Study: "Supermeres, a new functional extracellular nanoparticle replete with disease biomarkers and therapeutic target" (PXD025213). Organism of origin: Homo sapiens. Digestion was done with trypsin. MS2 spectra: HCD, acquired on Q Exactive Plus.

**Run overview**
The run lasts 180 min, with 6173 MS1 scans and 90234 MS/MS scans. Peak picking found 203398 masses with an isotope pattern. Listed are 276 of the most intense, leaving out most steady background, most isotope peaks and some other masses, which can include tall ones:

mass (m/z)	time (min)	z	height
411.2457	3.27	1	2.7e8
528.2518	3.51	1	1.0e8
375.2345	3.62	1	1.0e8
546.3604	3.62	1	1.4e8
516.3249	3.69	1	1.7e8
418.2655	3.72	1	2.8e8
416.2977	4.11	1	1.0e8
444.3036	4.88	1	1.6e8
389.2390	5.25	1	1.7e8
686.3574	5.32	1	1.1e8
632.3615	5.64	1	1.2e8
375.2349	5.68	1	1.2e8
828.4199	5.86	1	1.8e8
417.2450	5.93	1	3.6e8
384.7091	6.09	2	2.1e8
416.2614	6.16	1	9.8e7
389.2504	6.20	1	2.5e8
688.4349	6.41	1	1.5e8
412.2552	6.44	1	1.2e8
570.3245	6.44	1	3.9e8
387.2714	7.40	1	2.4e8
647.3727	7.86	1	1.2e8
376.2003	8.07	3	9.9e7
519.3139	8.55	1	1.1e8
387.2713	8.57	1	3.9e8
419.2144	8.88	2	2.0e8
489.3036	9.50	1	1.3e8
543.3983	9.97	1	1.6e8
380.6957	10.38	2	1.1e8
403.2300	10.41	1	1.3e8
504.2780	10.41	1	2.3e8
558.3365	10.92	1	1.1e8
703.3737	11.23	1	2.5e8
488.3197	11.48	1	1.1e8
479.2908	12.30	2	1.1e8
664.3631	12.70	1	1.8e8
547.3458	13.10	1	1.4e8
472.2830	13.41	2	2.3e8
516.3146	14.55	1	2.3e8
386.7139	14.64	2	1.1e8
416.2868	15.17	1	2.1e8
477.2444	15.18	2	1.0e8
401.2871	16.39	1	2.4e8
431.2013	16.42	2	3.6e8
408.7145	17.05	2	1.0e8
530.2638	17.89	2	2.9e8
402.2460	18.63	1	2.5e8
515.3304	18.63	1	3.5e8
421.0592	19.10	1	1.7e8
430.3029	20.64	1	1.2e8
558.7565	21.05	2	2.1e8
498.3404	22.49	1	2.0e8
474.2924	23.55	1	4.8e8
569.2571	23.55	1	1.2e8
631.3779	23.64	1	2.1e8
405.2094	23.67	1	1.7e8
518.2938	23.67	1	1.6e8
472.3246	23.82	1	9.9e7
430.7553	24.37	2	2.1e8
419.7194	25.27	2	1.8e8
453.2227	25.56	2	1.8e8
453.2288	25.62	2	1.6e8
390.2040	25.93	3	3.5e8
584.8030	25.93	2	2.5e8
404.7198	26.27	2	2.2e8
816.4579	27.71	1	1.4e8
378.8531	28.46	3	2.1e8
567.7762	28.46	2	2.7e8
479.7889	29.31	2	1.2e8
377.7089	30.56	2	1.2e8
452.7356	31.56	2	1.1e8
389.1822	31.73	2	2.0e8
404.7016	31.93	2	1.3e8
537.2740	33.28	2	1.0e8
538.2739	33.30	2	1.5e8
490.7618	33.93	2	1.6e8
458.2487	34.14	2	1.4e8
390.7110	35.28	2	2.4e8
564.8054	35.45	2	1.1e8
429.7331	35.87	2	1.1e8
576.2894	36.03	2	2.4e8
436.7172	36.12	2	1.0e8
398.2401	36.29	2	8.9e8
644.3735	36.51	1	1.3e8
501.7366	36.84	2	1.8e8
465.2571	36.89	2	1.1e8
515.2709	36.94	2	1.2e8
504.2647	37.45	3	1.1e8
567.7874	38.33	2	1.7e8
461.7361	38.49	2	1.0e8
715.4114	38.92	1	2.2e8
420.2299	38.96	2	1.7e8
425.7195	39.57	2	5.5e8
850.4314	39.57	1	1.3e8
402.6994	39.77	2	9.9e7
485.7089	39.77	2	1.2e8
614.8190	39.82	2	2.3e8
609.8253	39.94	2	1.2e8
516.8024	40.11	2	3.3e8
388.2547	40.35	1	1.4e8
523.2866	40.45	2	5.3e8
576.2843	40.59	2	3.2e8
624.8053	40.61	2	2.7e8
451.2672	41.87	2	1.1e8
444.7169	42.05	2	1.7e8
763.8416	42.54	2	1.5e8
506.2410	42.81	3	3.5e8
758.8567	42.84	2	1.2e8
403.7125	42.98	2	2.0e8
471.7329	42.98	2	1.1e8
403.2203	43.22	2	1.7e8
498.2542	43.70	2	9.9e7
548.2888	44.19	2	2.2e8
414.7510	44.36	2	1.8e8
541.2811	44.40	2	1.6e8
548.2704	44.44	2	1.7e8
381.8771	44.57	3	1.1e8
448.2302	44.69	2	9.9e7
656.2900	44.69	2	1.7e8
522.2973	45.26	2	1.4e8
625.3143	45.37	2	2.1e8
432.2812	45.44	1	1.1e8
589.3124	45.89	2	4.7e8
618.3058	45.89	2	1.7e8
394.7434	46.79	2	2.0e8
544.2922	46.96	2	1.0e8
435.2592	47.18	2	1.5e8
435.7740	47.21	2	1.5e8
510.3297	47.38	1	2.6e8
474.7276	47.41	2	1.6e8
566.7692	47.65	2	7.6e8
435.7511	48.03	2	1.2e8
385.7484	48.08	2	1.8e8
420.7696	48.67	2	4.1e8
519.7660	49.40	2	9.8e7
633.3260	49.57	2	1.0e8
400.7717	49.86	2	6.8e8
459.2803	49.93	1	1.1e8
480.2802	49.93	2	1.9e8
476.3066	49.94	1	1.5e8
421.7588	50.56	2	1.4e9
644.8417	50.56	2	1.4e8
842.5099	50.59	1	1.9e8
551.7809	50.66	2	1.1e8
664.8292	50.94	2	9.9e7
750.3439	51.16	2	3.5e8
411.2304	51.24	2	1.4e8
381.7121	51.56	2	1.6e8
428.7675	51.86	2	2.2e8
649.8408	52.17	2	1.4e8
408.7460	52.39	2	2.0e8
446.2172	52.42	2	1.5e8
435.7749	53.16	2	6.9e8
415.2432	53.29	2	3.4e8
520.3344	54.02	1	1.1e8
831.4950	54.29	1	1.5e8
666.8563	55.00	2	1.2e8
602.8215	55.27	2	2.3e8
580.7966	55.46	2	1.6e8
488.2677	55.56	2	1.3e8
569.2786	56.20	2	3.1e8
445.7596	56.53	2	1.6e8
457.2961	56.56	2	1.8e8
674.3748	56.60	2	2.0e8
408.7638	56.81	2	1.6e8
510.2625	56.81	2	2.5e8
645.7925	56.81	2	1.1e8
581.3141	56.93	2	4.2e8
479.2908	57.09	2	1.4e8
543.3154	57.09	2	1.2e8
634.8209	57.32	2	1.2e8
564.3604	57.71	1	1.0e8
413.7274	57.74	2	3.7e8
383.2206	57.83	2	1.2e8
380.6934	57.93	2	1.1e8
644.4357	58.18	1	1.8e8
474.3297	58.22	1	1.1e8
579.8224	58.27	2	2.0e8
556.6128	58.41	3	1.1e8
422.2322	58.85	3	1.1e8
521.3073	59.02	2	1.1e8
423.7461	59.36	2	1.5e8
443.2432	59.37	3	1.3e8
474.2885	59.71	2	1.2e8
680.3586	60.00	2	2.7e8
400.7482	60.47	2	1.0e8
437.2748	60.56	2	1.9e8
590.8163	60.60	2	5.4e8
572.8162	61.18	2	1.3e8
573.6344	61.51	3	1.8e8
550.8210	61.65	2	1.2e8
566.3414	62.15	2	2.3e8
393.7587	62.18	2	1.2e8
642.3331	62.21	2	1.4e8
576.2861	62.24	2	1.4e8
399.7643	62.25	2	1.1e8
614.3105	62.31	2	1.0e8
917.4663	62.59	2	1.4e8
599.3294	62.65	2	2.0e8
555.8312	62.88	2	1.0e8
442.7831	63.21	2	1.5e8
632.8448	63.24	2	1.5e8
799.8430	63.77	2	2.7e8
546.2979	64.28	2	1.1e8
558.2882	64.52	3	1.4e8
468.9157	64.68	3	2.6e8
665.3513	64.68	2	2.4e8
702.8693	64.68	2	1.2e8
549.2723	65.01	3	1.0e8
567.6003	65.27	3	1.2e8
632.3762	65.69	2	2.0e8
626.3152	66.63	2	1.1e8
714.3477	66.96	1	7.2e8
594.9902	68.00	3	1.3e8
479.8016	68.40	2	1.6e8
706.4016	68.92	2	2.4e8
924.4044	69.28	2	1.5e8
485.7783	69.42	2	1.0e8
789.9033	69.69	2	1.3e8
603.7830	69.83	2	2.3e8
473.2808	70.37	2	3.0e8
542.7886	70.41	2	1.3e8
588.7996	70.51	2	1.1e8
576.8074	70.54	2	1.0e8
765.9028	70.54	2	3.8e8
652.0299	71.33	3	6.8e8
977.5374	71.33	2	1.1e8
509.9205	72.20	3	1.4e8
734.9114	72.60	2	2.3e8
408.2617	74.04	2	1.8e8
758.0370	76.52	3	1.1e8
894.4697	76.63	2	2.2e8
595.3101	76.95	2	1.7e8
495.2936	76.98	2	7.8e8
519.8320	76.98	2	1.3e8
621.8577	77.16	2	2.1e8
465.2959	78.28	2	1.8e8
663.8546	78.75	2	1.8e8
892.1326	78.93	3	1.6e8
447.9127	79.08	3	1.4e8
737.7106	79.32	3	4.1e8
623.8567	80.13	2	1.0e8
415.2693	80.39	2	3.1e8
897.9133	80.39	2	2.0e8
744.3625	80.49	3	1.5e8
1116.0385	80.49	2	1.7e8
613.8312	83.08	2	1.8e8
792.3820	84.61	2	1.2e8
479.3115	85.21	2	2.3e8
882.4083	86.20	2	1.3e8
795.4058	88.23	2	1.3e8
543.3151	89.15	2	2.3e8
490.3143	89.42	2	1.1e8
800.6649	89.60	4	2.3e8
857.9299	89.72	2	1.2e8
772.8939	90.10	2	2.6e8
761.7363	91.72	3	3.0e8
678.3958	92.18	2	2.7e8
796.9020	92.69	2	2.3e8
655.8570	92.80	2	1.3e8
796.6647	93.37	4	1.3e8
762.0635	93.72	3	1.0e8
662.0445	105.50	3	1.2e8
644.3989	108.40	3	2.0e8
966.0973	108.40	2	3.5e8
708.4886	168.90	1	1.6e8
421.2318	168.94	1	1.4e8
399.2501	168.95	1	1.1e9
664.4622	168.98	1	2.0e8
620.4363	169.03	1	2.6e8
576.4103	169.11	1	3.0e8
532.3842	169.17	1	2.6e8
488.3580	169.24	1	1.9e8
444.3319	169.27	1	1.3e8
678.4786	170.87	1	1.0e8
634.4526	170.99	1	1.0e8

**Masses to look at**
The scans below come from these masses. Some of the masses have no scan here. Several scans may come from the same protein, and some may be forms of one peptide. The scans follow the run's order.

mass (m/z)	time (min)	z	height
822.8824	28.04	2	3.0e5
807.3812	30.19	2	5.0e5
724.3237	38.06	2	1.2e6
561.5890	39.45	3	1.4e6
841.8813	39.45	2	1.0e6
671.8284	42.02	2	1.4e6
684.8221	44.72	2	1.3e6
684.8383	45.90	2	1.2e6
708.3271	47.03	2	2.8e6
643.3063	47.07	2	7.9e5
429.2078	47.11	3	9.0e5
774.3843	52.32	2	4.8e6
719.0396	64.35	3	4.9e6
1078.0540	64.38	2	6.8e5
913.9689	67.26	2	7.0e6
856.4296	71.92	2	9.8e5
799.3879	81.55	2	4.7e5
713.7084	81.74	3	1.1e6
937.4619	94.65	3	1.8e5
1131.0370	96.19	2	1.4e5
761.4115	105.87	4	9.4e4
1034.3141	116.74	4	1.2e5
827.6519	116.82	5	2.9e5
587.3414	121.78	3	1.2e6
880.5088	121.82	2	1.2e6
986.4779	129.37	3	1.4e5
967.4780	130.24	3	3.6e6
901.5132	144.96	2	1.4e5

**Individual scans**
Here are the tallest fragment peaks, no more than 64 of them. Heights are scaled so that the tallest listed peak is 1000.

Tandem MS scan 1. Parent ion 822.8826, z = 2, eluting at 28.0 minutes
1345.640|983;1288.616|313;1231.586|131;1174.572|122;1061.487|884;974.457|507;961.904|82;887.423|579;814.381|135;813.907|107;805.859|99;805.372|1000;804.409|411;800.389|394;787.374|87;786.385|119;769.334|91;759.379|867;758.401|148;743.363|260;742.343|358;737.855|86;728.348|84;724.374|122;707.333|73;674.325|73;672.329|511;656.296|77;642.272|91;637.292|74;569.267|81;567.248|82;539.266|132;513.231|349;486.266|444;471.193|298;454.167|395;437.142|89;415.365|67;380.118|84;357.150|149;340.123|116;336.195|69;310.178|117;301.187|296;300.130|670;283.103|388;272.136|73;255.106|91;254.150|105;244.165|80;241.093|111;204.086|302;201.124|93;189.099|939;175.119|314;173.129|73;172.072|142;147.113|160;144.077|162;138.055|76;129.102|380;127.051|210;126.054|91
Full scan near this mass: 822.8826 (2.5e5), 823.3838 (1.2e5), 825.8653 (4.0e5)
Peptide call: (cam)-NQGGGLSSSGAGEGQGPK
Conf.: 0.40
Alternatives: other (0.60)
Source protein: Bifunctional glutamate/proline--tRNA ligase (EPRS1, P07814), if the peptide is right
Annotated peaks:
y16	1345.640
y12	1061.487
b2	300.130
y10	887.423
y7	672.329
y11	974.457
y5	486.266
b5-NH3	454.167
y9	800.389
b2-NH3	283.103
y1-H2O	129.102
y15	1288.616
b5	471.193
y3	301.187
y8	743.363
a1	144.077
y1	147.113
b3	357.150
b1	172.072
y14	1231.586
y13	1174.572
b3-NH3	340.123
internal LS	201.124
y17-H2O 2+	728.348
b6-NH3	567.248
y2	244.165
a2	272.136
internal LS-CO	173.129

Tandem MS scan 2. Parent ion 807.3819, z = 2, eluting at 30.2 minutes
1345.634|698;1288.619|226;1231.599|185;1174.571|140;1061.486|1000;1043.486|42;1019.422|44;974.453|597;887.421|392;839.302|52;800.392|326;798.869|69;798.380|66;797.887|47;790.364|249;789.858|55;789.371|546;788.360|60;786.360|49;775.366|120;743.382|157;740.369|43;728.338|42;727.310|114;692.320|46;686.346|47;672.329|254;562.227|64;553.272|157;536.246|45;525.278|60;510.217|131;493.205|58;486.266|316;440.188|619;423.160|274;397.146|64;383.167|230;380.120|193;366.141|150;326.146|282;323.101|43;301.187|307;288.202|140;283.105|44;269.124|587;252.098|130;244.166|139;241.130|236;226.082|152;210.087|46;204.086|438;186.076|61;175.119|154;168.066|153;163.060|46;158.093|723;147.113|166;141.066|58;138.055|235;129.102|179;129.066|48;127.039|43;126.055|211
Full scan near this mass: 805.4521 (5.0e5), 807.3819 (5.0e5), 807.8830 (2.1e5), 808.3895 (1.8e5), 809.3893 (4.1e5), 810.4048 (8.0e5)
Peptide call: (+26)-NQGGGLSSSGAGEGQGPK
Conf.: 0.35
Alternatives: other (0.65)
Source protein: Bifunctional glutamate/proline--tRNA ligase (EPRS1, P07814), if the peptide is right
Annotated peaks:
y12	1061.486
y16	1345.634
b5	440.188
y11	974.453
b2	269.124
y10	887.421
y9	800.392
y5	486.266
y3	301.187
b3	326.146
b5-NH3	423.160
y7	672.329
a2	241.130
b4	383.167
y15	1288.619
y14	1231.599
y1-H2O	129.102
y1	147.113
b6	553.272
b4-NH3	366.141
y13	1174.571
y2	244.166
b2-NH3	252.098
precursor-NH3 2+	798.869
precursor-H2O 2+	798.380
a6	525.278
b1	141.066
internal GA	129.066
b6-NH3	536.246
y17-H2O 2+	728.338

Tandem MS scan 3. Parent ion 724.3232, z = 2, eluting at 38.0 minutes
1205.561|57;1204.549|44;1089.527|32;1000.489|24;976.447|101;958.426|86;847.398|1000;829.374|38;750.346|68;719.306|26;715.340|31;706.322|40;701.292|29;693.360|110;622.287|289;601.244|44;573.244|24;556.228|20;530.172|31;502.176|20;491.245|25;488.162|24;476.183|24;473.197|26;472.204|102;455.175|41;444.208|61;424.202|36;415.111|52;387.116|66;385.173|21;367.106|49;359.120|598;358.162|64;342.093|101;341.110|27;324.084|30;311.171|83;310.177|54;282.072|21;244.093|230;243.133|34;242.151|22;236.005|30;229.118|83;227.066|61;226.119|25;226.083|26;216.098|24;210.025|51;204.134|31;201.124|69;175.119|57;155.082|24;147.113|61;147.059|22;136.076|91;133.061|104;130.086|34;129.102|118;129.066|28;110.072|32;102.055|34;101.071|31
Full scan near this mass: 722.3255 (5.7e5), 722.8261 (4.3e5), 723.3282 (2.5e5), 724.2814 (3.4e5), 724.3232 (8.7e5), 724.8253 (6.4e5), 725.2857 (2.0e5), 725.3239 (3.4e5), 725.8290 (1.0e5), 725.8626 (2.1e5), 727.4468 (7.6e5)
Peptide call: DQDLEPGAPSM(diox)GAK
Conf.: 0.85
Alternatives: other (0.15)
Source protein: Bifunctional glutamate/proline--tRNA ligase (EPRS1, P07814)
Annotated peaks:
y9	847.398
b3	359.120
y6	622.287
b2	244.093
y1-H2O	129.102
b4	472.204
b3-NH3	342.093
y10	976.447
y10-H2O	958.426
internal DL	229.118
y2-NH3	201.124
y8	750.346
internal DLE	358.162
a4	444.208
b2-NH3	227.066
y1	147.113
y12 13C	1205.561
y12	1204.549
b5	601.244
b4-NH3	455.175
y9 2+	424.202
y1-NH3	130.086
imm. E	102.055
internal LE	243.133
y11	1089.527
imm. Q	101.071
internal GA	129.066
b3-H2O	341.110
b2-H2O	226.083
internal PGA	226.119
internal PG	155.082
a2	216.098
internal PSM(diox)GA	476.183

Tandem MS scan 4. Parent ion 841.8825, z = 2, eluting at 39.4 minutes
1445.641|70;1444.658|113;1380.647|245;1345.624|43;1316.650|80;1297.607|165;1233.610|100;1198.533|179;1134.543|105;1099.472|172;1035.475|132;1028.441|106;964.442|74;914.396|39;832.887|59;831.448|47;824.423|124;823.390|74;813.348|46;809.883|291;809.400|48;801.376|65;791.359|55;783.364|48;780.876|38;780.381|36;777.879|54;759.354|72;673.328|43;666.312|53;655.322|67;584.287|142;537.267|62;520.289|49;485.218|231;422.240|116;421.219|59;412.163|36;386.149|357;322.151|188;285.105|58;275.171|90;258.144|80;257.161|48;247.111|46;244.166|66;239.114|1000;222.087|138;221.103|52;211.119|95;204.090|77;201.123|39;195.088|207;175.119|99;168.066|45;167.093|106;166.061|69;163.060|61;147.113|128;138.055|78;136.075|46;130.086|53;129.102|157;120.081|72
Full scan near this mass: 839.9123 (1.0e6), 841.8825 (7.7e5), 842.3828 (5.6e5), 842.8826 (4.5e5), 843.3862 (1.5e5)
Peptide call: THM(ox)VVANTM(ox)EDFQK
Conf.: 0.99
Source protein: Bifunctional glutamate/proline--tRNA ligase (EPRS1, P07814)
Annotated peaks:
b2	239.114
b3	386.149
precursor-CH4SO 2+	809.883
y12-CH4SO	1380.647
b4	485.218
b3-CH4SO	322.151
y10	1198.533
y9	1099.472
y11	1297.607
y1-H2O	129.102
b5	584.287
y9-CH4SO	1035.475
y1	147.113
y3	422.240
y12	1444.658
y8	1028.441
y10-CH4SO	1134.543
y11-CH4SO	1233.610
a2	211.119
y2	275.171
y2-NH3	258.144
y8-CH4SO	964.442
imm. F	120.081
y13-CH4SO 2+	759.354
b6	655.322
y4	537.267
b4-CH4SO	421.219
y13 2+	791.359
y5	666.312
y1-NH3	130.086
b2-H2O	221.103
b5-CH4SO	520.289
y2-H2O	257.161
y6	813.348
internal M(ox)V	247.111
y7	914.396

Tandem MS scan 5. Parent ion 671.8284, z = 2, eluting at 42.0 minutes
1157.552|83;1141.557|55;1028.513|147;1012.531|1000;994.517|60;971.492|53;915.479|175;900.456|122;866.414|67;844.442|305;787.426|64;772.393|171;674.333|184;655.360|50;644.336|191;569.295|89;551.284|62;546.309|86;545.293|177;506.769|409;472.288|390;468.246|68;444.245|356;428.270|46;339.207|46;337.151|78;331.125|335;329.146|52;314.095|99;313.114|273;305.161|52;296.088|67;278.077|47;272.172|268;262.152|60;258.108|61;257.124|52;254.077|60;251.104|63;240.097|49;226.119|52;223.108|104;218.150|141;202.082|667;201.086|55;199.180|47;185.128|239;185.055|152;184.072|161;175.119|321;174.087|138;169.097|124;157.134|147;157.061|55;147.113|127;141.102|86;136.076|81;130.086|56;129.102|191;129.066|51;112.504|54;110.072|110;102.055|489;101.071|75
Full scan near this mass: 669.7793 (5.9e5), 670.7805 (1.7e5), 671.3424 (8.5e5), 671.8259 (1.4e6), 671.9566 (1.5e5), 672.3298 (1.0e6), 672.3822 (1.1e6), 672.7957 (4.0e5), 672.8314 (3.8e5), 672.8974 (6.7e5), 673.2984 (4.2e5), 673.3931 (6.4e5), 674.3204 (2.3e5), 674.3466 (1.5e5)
Peptide call: NSEPAGLETPEAK
Conf.: 0.99
Source protein: Bifunctional glutamate/proline--tRNA ligase (EPRS1, P07814)
Annotated peaks:
y10	1012.531
b2	202.082
imm. E	102.055
y10 2+	506.769
y4	444.245
b3	331.125
y8	844.442
b3-H2O	313.114
y1-H2O	129.102
y6	674.333
y5	545.293
y9	915.479
b2-H2O	184.072
b2-NH3	185.055
y2	218.150
a2	174.087
y1	147.113
internal PA	169.097
b3-NH3	314.095
internal PAGLET	569.295
internal PA-CO	141.102
internal AG-CO	101.071
internal PAGLE	468.246
y7	787.426
y10-H2O	994.517
y1-NH3	130.086
internal EA	201.086
internal PAG	226.119
internal AG	129.066

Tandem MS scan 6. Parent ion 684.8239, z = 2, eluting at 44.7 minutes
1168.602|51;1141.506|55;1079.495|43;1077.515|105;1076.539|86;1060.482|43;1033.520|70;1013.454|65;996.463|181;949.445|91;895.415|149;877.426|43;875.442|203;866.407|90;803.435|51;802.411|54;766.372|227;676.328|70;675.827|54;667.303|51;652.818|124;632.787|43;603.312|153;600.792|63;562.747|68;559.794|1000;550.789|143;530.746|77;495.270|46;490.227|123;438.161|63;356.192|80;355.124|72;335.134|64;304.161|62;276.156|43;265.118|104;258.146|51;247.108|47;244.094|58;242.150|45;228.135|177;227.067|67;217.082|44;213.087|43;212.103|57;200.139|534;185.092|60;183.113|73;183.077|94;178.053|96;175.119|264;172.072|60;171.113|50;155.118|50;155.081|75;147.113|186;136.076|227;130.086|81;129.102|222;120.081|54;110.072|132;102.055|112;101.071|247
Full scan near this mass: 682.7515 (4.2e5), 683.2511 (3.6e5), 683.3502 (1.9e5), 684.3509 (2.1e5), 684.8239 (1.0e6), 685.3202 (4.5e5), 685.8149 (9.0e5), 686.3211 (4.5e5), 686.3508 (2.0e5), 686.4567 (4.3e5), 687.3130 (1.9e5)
Peptide call: NLQM(ox)WEEM(ox)KK
Conf.: 0.90
Source protein: Bifunctional glutamate/proline--tRNA ligase (EPRS1, P07814)
Annotated peaks:
a2	200.139
imm. Q	101.071
y1-H2O	129.102
y1	147.113
b2	228.135
precursor-CH4SO 2+	652.818
imm. E	102.055
y7-CH4SO	949.445
y6	866.407
y1-NH3	130.086
b3	356.192
y8-NH3 2+	562.747
y7	1013.454
y8	1141.506
y6-CH4SO	802.411

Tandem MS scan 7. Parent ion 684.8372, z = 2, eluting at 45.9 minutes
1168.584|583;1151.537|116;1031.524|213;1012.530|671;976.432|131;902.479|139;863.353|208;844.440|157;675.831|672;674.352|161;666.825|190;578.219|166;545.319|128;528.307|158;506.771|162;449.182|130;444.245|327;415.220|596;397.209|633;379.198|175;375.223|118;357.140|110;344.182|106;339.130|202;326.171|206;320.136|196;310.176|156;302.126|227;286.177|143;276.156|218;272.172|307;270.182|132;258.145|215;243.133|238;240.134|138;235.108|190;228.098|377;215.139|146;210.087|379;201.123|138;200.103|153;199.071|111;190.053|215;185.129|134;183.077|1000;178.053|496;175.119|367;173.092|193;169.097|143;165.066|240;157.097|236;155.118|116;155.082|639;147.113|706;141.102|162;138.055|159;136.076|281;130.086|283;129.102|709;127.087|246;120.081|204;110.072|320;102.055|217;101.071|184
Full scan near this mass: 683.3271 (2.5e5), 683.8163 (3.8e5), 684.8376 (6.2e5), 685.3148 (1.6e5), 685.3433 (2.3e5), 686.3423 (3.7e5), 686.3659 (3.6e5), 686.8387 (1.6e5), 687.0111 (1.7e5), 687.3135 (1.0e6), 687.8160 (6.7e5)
Compared with scan 5, the neutral mass is about 26.02 Da heavier. Recurring here: that scan's y1, y4, y8, y10 and y10 2+. Moved by the same mass: that scan's b2 to 228.098, b3 to 357.140.
Peptide call: (+26)-NSEPAGLETPEAK
Conf.: 0.80
Alternatives: other (0.20)
Source protein: Bifunctional glutamate/proline--tRNA ligase (EPRS1, P07814), if the peptide is right
Annotated peaks:
y1-H2O	129.102
y1	147.113
precursor-H2O 2+	675.831
y10	1012.530
b2-H2O	210.087
b2	228.098
y4	444.245
y1-NH3	130.086
imm. E	102.055
internal LET-H2O	326.171
b3-H2O	339.130
y10 2+	506.771
y8	844.440
a2	200.103
y2-NH3	201.123
b3	357.140
internal LET	344.182

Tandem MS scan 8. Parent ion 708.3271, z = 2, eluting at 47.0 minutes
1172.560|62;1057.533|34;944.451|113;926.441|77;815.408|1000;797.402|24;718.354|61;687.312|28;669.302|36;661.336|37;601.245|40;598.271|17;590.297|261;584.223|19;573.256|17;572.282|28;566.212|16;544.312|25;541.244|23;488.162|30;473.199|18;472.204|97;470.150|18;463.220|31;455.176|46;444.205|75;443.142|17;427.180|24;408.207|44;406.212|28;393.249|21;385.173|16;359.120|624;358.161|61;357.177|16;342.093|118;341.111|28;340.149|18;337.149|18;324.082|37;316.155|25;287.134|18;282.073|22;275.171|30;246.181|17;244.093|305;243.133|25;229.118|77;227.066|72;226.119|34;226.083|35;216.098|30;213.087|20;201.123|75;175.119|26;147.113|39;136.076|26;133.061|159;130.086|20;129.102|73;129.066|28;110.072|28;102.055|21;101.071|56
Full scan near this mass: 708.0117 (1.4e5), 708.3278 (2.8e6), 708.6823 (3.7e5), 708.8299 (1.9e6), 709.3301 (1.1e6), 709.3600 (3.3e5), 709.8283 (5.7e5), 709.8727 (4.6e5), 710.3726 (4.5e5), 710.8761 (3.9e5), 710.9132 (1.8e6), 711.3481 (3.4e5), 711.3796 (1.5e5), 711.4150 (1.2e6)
Relative to scan 3, this peptide measures about 31.99 Da lighter. The peaks in common include scan 3's b2, b3, b4, b5 and y1. Moved by the same mass, divided by the ion's charge: scan 3's y6 to 590.297, y8 to 718.354, y9 to 815.408, y9 2+ to 408.207, y10 to 944.451.
Peptide call: DQDLEPGAPSMGAK
Conf.: 0.99
Source protein: Bifunctional glutamate/proline--tRNA ligase (EPRS1, P07814)
Annotated peaks:
y9	815.408
b3	359.120
b2	244.093
y6	590.297
b3-NH3	342.093
y10	944.451
b4	472.204
y10-H2O	926.441
internal DL	229.118
a4	444.205
y2-NH3	201.123
y1-H2O	129.102
b2-NH3	227.066
y12	1172.560
y8	718.354
internal DLE	358.161
imm. Q	101.071
b4-NH3	455.176
y9 2+	408.207
b5	601.245
y1	147.113
y7	661.336
b2-H2O	226.083
y11	1057.533
internal PGA	226.119
a2	216.098
y3	275.171
y6-H2O	572.282
internal GA	129.066
b3-H2O	341.111
y4	406.212
internal LE	243.133
y9-H2O	797.402
internal PGAPSM	541.244
imm. E	102.055
y1-NH3	130.086
b5-NH3	584.223
internal DLE-H2O	340.149
internal QDL	357.177

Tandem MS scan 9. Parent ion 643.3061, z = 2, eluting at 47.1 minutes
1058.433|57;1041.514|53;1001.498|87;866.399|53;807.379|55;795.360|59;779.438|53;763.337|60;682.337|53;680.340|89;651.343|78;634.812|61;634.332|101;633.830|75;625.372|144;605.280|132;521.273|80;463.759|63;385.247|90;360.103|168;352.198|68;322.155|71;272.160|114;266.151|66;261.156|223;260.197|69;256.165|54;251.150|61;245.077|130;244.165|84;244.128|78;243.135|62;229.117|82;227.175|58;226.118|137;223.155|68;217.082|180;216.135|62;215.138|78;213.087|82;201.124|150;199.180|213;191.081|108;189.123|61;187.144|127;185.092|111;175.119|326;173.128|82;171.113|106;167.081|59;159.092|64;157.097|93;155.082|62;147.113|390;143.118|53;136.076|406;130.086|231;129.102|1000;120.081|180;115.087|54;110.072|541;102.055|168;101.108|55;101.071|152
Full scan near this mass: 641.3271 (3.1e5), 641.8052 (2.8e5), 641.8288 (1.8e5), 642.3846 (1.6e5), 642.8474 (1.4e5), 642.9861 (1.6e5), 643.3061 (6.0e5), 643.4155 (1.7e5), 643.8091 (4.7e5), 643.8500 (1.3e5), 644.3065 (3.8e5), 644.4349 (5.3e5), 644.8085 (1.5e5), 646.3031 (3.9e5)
Peptide call: DEDFKQYVNK
Conf.: 0.99
Source protein: Bifunctional glutamate/proline--tRNA ligase (EPRS1, P07814)
Annotated peaks:
y1-H2O	129.102
imm. Y	136.076
y1	147.113
y1-NH3	130.086
y2	261.156
a2	217.082
imm. F	120.081
imm. E	102.055
b3	360.103
imm. Q	101.071
b2	245.077
y8 2+	521.273
y2-NH3	244.128
y5	651.343
y7 2+	463.759
imm. K	101.108
y6	779.438

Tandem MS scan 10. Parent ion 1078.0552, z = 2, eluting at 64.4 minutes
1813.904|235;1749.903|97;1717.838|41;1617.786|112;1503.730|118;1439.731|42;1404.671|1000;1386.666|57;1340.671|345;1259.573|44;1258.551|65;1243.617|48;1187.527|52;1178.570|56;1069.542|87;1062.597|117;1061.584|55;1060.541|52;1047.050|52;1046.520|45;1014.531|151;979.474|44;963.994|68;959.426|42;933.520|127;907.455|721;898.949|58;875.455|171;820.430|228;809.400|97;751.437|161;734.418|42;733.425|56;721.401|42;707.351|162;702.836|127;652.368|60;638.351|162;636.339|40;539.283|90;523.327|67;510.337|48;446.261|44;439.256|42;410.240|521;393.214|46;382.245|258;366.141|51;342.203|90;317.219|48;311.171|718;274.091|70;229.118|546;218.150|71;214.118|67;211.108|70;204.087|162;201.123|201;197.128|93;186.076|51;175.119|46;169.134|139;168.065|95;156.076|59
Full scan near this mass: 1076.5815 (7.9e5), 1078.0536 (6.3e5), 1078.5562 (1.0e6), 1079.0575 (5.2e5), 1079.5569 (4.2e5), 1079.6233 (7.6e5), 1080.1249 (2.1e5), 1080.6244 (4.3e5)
Peptide call: EVIPVNVPEAQEEM(ox)KEVAK
Conf.: 0.99
Source protein: Bifunctional glutamate/proline--tRNA ligase (EPRS1, P07814)
Annotated peaks:
y12	1404.671
y16 2+	907.455
internal PVN	311.171
b2	229.118
internal PVNV	410.240
y12-CH4SO	1340.671
y16	1813.904
a2	201.123
y16-CH4SO 2+	875.455
b7	751.437
internal PV-CO	169.134
y12 2+	702.836
y13	1503.730
y14	1617.786
y14 2+	809.400
y16-CH4SO	1749.903
internal PV	197.128
b3	342.203
precursor-NH3 2+	1069.542
y2	218.150
b2-H2O	211.108
y17 2+	963.994
internal VN	214.118
b6	652.368
y16-NH3 2+	898.949
y12-H2O	1386.666
b7-H2O	733.425
y10	1178.570
y3	317.219
y11-CH4SO	1243.617
y8	979.474
y4	446.261
y13-CH4SO	1439.731
b4	439.256
internal PVNVPE	636.339

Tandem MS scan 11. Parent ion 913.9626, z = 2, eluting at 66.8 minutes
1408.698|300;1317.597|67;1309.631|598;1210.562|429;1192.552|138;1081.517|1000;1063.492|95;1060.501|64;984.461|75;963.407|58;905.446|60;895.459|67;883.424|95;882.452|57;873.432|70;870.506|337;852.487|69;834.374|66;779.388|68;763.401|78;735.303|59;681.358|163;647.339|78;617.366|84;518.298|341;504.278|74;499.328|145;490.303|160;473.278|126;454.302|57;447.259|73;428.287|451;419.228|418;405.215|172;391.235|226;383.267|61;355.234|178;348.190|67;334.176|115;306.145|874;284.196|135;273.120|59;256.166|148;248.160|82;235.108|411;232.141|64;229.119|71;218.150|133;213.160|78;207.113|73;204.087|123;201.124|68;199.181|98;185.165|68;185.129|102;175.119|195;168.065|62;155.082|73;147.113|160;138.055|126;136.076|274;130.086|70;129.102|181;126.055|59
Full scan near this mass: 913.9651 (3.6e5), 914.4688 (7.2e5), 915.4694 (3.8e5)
Peptide call: YAALVVEPTSDGNYVTK
Conf.: 0.99
Source protein: DNA polymerase alpha catalytic subunit (POLA1, P09884)
Annotated peaks:
y10	1081.517
b3	306.145
y12	1309.631
y11	1210.562
b4	419.228
b2	235.108
b5	518.298
y13	1408.698
imm. Y	136.076
a4	391.235
y1-H2O	129.102
internal AALV	355.234
y6	681.358
a5	490.303
y1	147.113
internal AAL	256.166
y11-H2O	1192.552
internal ALV	284.196
internal AL	185.129
y8	883.424
b6	617.366
y2	248.160
internal LV	213.160
y9	984.461
a2	207.113
internal VE	229.119
y1-NH3	130.086
internal VT	201.124
internal LV-CO	185.165
internal ALVV	383.267
precursor-NH3 2+	905.446

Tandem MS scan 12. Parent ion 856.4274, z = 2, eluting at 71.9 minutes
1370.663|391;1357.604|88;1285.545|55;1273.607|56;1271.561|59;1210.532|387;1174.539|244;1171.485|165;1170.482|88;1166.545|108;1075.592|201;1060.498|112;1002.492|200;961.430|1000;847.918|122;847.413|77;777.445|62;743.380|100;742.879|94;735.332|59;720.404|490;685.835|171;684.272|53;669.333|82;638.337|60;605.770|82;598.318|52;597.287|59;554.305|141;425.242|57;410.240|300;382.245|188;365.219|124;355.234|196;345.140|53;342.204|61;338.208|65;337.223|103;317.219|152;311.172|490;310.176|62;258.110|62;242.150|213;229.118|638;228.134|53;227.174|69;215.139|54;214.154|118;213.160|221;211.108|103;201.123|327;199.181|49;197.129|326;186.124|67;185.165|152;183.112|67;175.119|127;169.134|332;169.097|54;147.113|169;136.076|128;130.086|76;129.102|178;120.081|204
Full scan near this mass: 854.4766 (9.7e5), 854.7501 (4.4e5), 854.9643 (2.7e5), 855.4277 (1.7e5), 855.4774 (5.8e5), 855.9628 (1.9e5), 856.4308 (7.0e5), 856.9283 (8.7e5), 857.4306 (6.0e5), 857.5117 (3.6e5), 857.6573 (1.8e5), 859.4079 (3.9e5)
Against scan 10, this peptide measures about 443.26 Da lighter. Recurring here: that scan's b2 and b3. Moved by the same mass: scan 10's y10 to 735.332 (y6 here), y12 to 961.430 (y8 here), y13 to 1060.498 (y9 here), y14 to 1174.539 (y10 here), y16 to 1370.663 (y12 here).
Peptide call: EVIPVNVPEAQEEMK
Conf.: 0.90
Source protein: Bifunctional glutamate/proline--tRNA ligase (EPRS1, P07814)
Annotated peaks:
y8	961.430
b2	229.118
internal PVN	311.172
y12	1370.663
a2	201.123
internal PVNV	410.240
y10	1174.539
y1-H2O	129.102
y12 2+	685.835
y1	147.113
precursor-NH3 2+	847.918
y9	1060.498
b2-H2O	211.108
y1-NH3	130.086
b3	342.204
y6	735.332
y11	1273.607

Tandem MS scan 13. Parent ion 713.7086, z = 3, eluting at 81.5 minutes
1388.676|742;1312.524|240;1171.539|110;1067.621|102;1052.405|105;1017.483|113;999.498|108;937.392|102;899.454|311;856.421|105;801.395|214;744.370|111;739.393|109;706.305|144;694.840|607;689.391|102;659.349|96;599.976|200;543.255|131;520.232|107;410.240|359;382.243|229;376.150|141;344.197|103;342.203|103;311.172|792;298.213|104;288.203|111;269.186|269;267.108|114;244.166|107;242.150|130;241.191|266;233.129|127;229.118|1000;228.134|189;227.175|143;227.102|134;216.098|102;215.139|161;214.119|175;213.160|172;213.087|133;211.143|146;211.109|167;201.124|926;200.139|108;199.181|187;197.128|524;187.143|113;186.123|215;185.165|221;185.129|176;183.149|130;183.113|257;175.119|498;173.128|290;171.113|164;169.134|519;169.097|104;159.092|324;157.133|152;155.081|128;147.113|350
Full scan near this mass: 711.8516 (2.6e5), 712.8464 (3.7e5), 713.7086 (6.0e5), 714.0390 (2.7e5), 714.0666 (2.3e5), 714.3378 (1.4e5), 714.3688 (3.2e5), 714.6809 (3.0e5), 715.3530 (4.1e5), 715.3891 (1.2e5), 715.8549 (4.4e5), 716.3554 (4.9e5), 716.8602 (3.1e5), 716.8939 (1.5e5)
Relative to scan 10, the neutral mass is about 15.99 Da lighter. Shared peaks include that scan's b2 and b3. Shifted by that mass, divided by the ion's charge: that scan's y12 to 1388.676, y12 2+ to 694.840, y14 2+ to 801.395, y16 2+ to 899.454.
Peptide call: EVIPVNVPEAQEEMKEVAK
Conf.: 0.90
Source protein: Bifunctional glutamate/proline--tRNA ligase (EPRS1, P07814)
Annotated peaks:
b2	229.118
a2	201.124
internal PVN	311.172
y12	1388.676
y12 2+	694.840
internal PVNV	410.240
y1	147.113
y16 2+	899.454
y14 2+	801.395
y16 3+	599.976
b2-H2O	211.109
y13 2+	744.370
y2-H2O	200.139
b3	342.203
y6-H2O 2+	344.197

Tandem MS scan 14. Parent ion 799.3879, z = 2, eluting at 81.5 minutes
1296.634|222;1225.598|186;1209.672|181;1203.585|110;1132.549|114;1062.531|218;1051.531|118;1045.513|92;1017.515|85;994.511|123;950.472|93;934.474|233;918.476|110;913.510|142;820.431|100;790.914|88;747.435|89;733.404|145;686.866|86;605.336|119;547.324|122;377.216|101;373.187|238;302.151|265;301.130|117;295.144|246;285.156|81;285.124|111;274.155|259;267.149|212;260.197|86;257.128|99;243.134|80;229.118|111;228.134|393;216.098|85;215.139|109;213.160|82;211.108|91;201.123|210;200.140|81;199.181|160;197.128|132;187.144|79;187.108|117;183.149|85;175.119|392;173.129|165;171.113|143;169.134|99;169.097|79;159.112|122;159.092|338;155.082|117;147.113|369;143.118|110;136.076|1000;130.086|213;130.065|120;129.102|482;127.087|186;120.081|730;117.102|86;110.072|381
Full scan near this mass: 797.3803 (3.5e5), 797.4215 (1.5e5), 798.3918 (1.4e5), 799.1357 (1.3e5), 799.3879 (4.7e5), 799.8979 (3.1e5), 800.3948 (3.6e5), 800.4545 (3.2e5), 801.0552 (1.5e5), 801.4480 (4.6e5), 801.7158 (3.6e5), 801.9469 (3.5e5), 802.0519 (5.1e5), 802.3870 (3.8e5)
Peptide call: (+26)-QFAYQNSWGLTTR
Conf.: 0.90
Source protein: Bifunctional glutamate/proline--tRNA ligase (EPRS1, P07814)
Annotated peaks:
imm. Y	136.076
imm. F	120.081
y1	175.119
imm. W	159.092
b2	302.151
a2	274.155
b3	373.187
y8	934.474
y11	1296.634
y9	1062.531
a1	127.087
y10	1225.598
y6	733.404
internal GL	171.113
internal LT-H2O	197.128
y5	547.324
b1	155.082
b2-NH3	285.124
internal GL-CO	143.118
internal LT	215.139
y3	377.216
y7	820.431
y9-NH3	1045.513
internal LT-CO	187.144

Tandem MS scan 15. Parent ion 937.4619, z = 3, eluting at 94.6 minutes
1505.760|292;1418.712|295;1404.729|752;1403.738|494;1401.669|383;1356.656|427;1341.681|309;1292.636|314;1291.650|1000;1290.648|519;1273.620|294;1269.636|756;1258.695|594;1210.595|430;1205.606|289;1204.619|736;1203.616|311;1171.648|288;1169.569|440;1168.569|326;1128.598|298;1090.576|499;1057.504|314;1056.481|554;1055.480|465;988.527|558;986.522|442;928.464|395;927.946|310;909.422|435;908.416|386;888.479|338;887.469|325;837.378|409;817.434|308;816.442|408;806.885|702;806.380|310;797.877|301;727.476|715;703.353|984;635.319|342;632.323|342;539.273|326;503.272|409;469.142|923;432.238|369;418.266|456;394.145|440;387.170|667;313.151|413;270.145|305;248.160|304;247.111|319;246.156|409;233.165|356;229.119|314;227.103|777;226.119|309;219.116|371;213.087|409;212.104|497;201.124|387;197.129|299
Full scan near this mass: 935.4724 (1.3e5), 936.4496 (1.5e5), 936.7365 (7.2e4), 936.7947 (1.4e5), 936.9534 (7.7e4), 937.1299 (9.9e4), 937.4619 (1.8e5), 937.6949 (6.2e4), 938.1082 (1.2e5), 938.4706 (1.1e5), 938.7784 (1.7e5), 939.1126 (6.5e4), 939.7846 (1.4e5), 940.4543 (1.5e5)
Peptide call: VTEDGEQEQIPELPDPSLEM(ox)GILPR at M+2
Conf.: 0.25
Alternatives: KQESYNSESSVDNAASQTPIGRNLGR at M+2 (0.10); other (0.65)
More than one sequence is compatible with the scan.
Source protein: DNA polymerase alpha catalytic subunit (POLA1, P09884), if the peptide is right
Annotated peaks under the best match:
b2	201.124
y16-NH3 2+	888.479
y10	1128.598

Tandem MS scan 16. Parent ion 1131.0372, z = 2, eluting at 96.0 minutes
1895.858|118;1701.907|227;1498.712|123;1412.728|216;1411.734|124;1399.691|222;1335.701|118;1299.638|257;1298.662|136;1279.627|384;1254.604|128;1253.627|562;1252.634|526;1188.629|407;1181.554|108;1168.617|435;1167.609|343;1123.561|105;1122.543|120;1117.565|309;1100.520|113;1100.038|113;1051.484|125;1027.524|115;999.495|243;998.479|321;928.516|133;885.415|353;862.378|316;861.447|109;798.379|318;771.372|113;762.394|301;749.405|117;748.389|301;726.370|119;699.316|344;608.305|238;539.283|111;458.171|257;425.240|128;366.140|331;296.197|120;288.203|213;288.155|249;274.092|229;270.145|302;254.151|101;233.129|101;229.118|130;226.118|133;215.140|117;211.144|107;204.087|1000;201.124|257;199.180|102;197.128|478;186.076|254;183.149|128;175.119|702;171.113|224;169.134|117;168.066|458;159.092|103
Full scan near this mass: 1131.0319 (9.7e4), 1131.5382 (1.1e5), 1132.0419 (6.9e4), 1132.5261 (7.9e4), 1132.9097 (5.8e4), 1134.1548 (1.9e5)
Peptide call: (+26)-LGVENC(cam)YFPM(ox)FVSQSALEK
Conf.: 0.40
Alternatives: other (0.60)
Source protein: Bifunctional glutamate/proline--tRNA ligase (EPRS1, P07814), if the peptide is right
Annotated peaks:
y11 13C	1253.627
y11	1252.634
b2	197.128
y11-CH4SO	1188.629
b6	699.316
b7	862.378
y7	762.394
y12	1399.691
b4	425.240
b3	296.197
y12-CH4SO	1335.701
a2	169.134
b5	539.283

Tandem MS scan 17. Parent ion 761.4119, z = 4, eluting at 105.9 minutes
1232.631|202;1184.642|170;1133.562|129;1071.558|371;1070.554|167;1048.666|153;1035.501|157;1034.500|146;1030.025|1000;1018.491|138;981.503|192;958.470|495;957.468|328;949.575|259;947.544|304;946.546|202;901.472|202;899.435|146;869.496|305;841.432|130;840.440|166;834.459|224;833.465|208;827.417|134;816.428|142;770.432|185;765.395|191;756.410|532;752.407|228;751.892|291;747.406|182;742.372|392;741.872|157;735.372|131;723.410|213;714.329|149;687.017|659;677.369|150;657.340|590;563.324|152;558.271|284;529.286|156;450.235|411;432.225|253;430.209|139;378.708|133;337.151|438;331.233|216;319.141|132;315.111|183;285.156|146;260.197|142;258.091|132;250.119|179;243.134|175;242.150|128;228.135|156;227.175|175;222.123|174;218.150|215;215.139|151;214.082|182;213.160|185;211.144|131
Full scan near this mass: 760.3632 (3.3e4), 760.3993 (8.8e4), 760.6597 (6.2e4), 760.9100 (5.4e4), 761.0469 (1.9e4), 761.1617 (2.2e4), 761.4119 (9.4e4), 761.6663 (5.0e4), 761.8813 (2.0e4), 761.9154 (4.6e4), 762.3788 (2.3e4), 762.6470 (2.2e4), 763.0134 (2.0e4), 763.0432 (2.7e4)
Peptide call: VAC(cam)VQVVIIPC(cam)GITNALSEEDKEALIAK at M+2
Conf.: 0.90
Source protein: Bifunctional glutamate/proline--tRNA ligase (EPRS1, P07814)
Annotated peaks:
y19 2+	1030.025
y19 3+	687.017
b6	657.340
b7	756.410
b8	869.496
b5	558.271
y3	331.233
y2	218.150
y17 2+	901.472
y11	1232.631
y18 2+	981.503
internal PC(cam)G	315.111
y15 2+	816.428
b4	430.209

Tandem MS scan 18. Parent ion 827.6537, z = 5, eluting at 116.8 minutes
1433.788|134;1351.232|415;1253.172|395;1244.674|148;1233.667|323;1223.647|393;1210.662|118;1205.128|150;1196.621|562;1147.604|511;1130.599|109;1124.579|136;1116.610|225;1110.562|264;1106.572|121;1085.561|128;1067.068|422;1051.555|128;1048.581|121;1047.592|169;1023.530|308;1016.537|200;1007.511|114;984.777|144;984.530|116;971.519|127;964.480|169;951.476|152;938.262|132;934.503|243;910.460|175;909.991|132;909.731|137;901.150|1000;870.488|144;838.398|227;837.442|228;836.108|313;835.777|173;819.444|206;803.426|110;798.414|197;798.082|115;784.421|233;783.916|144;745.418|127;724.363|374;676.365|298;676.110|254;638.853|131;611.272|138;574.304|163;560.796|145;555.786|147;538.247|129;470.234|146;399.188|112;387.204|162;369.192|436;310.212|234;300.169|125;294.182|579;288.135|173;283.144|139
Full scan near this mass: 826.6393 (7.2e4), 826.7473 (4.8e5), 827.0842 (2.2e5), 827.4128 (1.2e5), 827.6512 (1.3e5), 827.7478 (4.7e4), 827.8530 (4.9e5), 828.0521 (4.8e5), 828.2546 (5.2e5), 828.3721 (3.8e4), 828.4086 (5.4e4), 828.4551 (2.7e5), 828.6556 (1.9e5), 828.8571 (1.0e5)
Peptide call: VTWLAETTHALPIPVIC(cam)VTYEHLITKPVLGKDEDFK
Conf.: 0.90
Source protein: Bifunctional glutamate/proline--tRNA ligase (EPRS1, P07814)
Annotated peaks:
y23 3+	901.150
y2	294.182
y20 2+	1196.621
y10	1147.604
b3-H2O	369.192
y18 2+	1067.068
y23 2+	1351.232
y21 2+	1253.172
b11	1223.647
y21 3+ 13C	836.108
b10	1110.562
internal IPV	310.212
y7	838.398
y19 2+	1116.610
y17 2+	1016.537
y20 3+ 13C	798.414
internal TW	288.135
y21 3+	835.777
y10 2+	574.304
b3	387.204
y8	951.476
b10 2+	555.786
y15 2+	870.488
b13	1433.788
y4	538.247
y13 2+	745.418
internal WL	300.169
y20 3+	798.082

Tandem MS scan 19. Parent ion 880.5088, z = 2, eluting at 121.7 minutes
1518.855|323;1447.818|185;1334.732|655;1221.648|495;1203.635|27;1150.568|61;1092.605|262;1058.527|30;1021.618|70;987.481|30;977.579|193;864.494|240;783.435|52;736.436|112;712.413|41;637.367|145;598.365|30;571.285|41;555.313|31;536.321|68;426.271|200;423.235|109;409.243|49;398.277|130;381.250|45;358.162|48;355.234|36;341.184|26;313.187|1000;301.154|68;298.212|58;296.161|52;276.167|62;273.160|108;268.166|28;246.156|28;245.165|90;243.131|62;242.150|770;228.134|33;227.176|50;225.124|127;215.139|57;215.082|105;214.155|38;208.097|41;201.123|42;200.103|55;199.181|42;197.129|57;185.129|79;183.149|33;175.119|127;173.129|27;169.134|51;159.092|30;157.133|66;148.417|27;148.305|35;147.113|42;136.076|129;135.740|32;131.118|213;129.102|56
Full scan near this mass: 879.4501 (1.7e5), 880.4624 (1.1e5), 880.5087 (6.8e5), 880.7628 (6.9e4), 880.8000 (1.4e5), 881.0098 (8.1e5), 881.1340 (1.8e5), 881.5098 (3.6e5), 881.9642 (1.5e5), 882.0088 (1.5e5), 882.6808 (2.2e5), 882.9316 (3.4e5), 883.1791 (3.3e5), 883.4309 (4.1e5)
Peptide call: LQAILEDIQVTLFTR
Conf.: 0.99
Source protein: Bifunctional glutamate/proline--tRNA ligase (EPRS1, P07814)
Annotated peaks:
b3	313.187
b2	242.150
y11	1334.732
y10	1221.648
y13	1518.855
y9	1092.605
y7	864.494
b4	426.271
y8	977.579
y12	1447.818
y5	637.367
a4	398.277
b2-NH3	225.124
y1	175.119
y6	736.436
y3	423.235
internal AI	185.129
y4	536.321
internal AI-CO	157.133
y2	276.167
internal AIL	298.212
internal TL-H2O	197.129
internal TL	215.139
internal QA	200.103
b3-NH3	296.161
internal IL	227.176
b4-NH3	409.243
internal LED	358.162
internal IL-CO	199.181
internal VT	201.123
a2	214.155
internal QV	228.134
y10-H2O	1203.635
internal VT-CO	173.129

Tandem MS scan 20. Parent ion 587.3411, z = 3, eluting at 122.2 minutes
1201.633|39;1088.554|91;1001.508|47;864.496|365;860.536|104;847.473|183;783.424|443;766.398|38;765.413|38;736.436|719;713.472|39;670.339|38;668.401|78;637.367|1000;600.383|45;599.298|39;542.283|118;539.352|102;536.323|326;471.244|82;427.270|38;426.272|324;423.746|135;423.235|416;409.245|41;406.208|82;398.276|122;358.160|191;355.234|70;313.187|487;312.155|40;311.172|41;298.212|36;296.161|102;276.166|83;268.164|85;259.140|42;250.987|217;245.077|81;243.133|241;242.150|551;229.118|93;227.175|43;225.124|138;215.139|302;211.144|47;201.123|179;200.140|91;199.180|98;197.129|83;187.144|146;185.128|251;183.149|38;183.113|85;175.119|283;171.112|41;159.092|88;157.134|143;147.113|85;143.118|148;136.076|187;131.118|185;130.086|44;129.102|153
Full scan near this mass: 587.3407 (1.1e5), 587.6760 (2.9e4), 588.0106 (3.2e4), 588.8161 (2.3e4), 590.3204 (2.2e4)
Same neutral mass as scan 19, in a different charge state and at about the same time. Recurring here: scan 19's b4, y1, y2, y3, y4, y5, y6 and y7.
Peptide call: LQAILEDIQVTLFTR
Conf.: 0.99
Source protein: Bifunctional glutamate/proline--tRNA ligase (EPRS1, P07814)
Annotated peaks:
y5	637.367
y6	736.436
b2	242.150
b3	313.187
b7	783.424
y3	423.235
y7	864.496
y4	536.323
b4	426.272
internal TL	215.139
y1	175.119
internal AI	185.128
internal LE	243.133
internal LED	358.160
y7-NH3	847.473
internal VT	201.123
internal TL-CO	187.144
internal AI-CO	157.134
b2-NH3	225.124
y7-H2O 2+	423.746
a4	398.276
b5	539.352
b3-NH3	296.161
internal IL-CO	199.180
internal DI	229.118
internal VT-H2O	183.113
internal TL-H2O	197.129
y2	276.166
y3-NH3	406.208
internal ILED	471.244
internal ED	245.077
b6	668.401
internal IL	227.175
y2-NH3	259.140
b4-NH3	409.245
b7-NH3	766.398
b7-H2O	765.413
internal AIL	298.212

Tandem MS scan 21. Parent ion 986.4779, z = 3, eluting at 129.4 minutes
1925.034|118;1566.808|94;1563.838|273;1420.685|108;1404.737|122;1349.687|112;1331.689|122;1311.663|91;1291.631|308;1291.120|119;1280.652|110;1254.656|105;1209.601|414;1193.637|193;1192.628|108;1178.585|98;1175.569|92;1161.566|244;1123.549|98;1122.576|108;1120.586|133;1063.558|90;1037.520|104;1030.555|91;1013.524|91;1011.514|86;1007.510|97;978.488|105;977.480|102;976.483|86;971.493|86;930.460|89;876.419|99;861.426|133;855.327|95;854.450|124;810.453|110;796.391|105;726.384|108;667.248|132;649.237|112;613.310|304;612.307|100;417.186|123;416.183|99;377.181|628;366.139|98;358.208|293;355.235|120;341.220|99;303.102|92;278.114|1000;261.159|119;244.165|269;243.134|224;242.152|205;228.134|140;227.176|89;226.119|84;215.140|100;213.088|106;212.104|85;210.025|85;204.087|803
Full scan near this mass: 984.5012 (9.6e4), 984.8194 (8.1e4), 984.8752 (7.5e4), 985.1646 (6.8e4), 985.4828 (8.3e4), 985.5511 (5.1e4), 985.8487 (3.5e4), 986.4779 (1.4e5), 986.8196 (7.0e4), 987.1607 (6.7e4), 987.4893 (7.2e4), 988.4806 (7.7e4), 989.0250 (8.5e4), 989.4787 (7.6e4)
Peptide call: YNVYPTYDFAC(cam)PIVDSIEGVTH(cam)ALR
Conf.: 0.35
Alternatives: other (0.65)
Source protein: Bifunctional glutamate/proline--tRNA ligase (EPRS1, P07814), if the peptide is right
Annotated peaks:
b2	278.114
b3	377.181
y21 2+	1209.601
y22 2+ 13C	1291.631
y14	1563.838
y22 2+	1291.120
y7	810.453
y10-NH3	1122.576
y11	1254.656
y17 2+	971.493

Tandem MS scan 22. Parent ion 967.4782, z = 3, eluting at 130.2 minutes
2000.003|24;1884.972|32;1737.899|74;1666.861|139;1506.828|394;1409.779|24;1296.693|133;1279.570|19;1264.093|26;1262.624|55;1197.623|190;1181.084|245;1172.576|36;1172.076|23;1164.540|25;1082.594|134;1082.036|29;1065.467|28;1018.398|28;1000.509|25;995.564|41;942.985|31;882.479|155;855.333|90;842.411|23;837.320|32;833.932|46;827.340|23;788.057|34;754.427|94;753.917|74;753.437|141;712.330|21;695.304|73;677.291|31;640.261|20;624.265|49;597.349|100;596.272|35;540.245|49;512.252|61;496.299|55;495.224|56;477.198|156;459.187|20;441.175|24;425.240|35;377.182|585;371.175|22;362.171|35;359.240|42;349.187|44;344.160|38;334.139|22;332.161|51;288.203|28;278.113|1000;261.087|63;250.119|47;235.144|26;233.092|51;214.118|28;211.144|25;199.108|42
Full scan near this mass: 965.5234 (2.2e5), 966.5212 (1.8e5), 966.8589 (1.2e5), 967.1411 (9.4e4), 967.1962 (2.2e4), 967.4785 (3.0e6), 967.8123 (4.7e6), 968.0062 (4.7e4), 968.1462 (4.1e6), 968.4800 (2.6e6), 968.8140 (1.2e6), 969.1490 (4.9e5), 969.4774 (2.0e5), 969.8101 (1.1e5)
Peptide call: YNVYPTYDFAC(cam)PIVDSIEGVTHALR
Conf.: 0.99
Source protein: Bifunctional glutamate/proline--tRNA ligase (EPRS1, P07814)
Annotated peaks:
b2	278.113
b3	377.182
y14	1506.828
y21 2+	1181.084
y11	1197.623
internal PTYD	477.198
y8	882.479
y7	753.437
y15	1666.861
y10	1082.594
y12	1296.693
y5	597.349
y14 2+	753.917
y16	1737.899
internal PTYDFA	695.304
b2-NH3	261.087
a4	512.252
y4	496.299
y22 2+	1262.624
b4	540.245
internal PTYDF	624.265
a2	250.119
y15 2+	833.932
a3	349.187
y3	359.240
internal PT	199.108
y9	995.564
internal YPT-H2O	344.160
y21-NH3 2+	1172.576
internal PIVD	425.240
internal YPT	362.171
y17	1884.972
y17 2+	942.985
y19 2+	1082.036
y2	288.203
internal NV	214.118
y18 2+	1000.509
internal PI	211.144
y18	2000.003
y13	1409.779
y21-H2O 2+	1172.076
internal C(cam)PI	371.175
internal DFA	334.139

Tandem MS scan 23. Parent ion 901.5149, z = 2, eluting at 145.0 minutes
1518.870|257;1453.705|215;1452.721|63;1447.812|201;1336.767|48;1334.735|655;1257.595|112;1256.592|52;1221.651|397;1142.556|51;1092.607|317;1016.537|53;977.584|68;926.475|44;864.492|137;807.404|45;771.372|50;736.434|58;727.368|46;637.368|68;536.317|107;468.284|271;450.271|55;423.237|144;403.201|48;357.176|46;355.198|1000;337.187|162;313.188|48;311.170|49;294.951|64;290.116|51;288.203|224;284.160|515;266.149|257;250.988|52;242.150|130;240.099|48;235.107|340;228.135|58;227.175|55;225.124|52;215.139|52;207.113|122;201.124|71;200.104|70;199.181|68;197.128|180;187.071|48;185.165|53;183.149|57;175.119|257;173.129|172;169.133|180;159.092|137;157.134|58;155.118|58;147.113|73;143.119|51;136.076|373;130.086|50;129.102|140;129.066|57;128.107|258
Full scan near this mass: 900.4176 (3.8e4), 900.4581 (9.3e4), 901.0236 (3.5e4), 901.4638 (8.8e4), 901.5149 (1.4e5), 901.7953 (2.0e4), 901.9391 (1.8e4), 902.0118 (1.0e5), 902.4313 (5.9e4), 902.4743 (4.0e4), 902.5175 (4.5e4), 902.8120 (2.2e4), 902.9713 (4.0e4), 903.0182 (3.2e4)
Compared with scan 19, the neutral mass is about 42.01 Da heavier. The peaks in common include that scan's y6, y7, y8, y9, y10, y11, y12 and y13. Shifted by that mass: scan 19's b2 to 284.160, b3 to 355.198, b4 to 468.284.
Peptide call: (ac)-LQAILEDIQVTLFTR
Conf.: 0.75
Alternatives: other (0.25)
Source protein: Bifunctional glutamate/proline--tRNA ligase (EPRS1, P07814), if the peptide is right
Annotated peaks:
b3	355.198
y11	1334.735
b2	284.160
y10	1221.651
y9	1092.607
b4	468.284
a1	128.107
y1	175.119
y13	1518.870
b2-H2O	266.149
y12	1447.812
internal TL-H2O	197.128
internal VT-CO	173.129
b3-H2O	337.187
y3	423.237
y7	864.492
internal IQ	242.150
y4	536.317
internal VT	201.124
internal QA	200.104
y5	637.368
internal IL-CO	199.181
y8	977.584
internal QV	228.135
y6	736.434
b4-H2O	450.271
internal IL	227.175
internal TL	215.139
internal QAI	313.188
internal DIQ	357.176

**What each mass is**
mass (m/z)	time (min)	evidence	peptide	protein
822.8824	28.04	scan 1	(cam)-NQGGGLSSSGAGEGQGPK (only a guess)	EPRS1, if the peptide is right
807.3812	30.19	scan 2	(+26)-NQGGGLSSSGAGEGQGPK (only a guess)	EPRS1, if the peptide is right
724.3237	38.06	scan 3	DQDLEPGAPSM(diox)GAK	EPRS1
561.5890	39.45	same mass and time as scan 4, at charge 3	THM(ox)VVANTM(ox)EDFQK	EPRS1
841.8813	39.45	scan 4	THM(ox)VVANTM(ox)EDFQK	EPRS1
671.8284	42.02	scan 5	NSEPAGLETPEAK	EPRS1
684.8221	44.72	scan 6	NLQM(ox)WEEM(ox)KK	EPRS1
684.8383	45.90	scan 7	(+26)-NSEPAGLETPEAK (uncertain)	EPRS1, if the peptide is right
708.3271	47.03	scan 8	DQDLEPGAPSMGAK	EPRS1
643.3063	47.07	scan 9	DEDFKQYVNK	EPRS1
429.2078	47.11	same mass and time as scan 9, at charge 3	DEDFKQYVNK	EPRS1
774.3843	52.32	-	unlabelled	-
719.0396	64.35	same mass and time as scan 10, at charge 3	EVIPVNVPEAQEEM(ox)KEVAK	EPRS1
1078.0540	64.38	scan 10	EVIPVNVPEAQEEM(ox)KEVAK	EPRS1
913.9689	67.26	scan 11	YAALVVEPTSDGNYVTK	POLA1
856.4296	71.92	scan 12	EVIPVNVPEAQEEMK	EPRS1
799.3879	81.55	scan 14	(+26)-QFAYQNSWGLTTR	EPRS1
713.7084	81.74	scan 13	EVIPVNVPEAQEEMKEVAK	EPRS1
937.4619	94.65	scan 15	VTEDGEQEQIPELPDPSLEM(ox)GILPR at M+2 (only a guess)	POLA1, if the peptide is right
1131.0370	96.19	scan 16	(+26)-LGVENC(cam)YFPM(ox)FVSQSALEK (only a guess)	EPRS1, if the peptide is right
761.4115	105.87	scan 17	VAC(cam)VQVVIIPC(cam)GITNALSEEDKEALIAK at M+2	EPRS1
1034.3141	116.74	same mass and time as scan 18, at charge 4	VTWLAETTHALPIPVIC(cam)VTYEHLITKPVLGKDEDFK	EPRS1
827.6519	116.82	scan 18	VTWLAETTHALPIPVIC(cam)VTYEHLITKPVLGKDEDFK	EPRS1
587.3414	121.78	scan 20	LQAILEDIQVTLFTR	EPRS1
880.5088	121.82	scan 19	LQAILEDIQVTLFTR	EPRS1
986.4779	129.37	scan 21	YNVYPTYDFAC(cam)PIVDSIEGVTH(cam)ALR (only a guess)	EPRS1, if the peptide is right
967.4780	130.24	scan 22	YNVYPTYDFAC(cam)PIVDSIEGVTHALR	EPRS1
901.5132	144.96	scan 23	(ac)-LQAILEDIQVTLFTR (uncertain)	EPRS1, if the peptide is right

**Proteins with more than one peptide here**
- Scans 3, 4, 5, 6, 8, 9, 10, 12, 13, 14, 17, 18, 19, 20 and 22: 12 peptides of Bifunctional glutamate/proline--tRNA ligase (EPRS1, P07814). These scans cover residues 319-328, 371-395, 514-532, 607-647, 890-902, 1266-1278, 1299-1326, 1401-1415, 1422-1435 and 1464-1477 of its 1512 residues. Scans 1, 2, 7, 16, 21 and 23 may belong here too.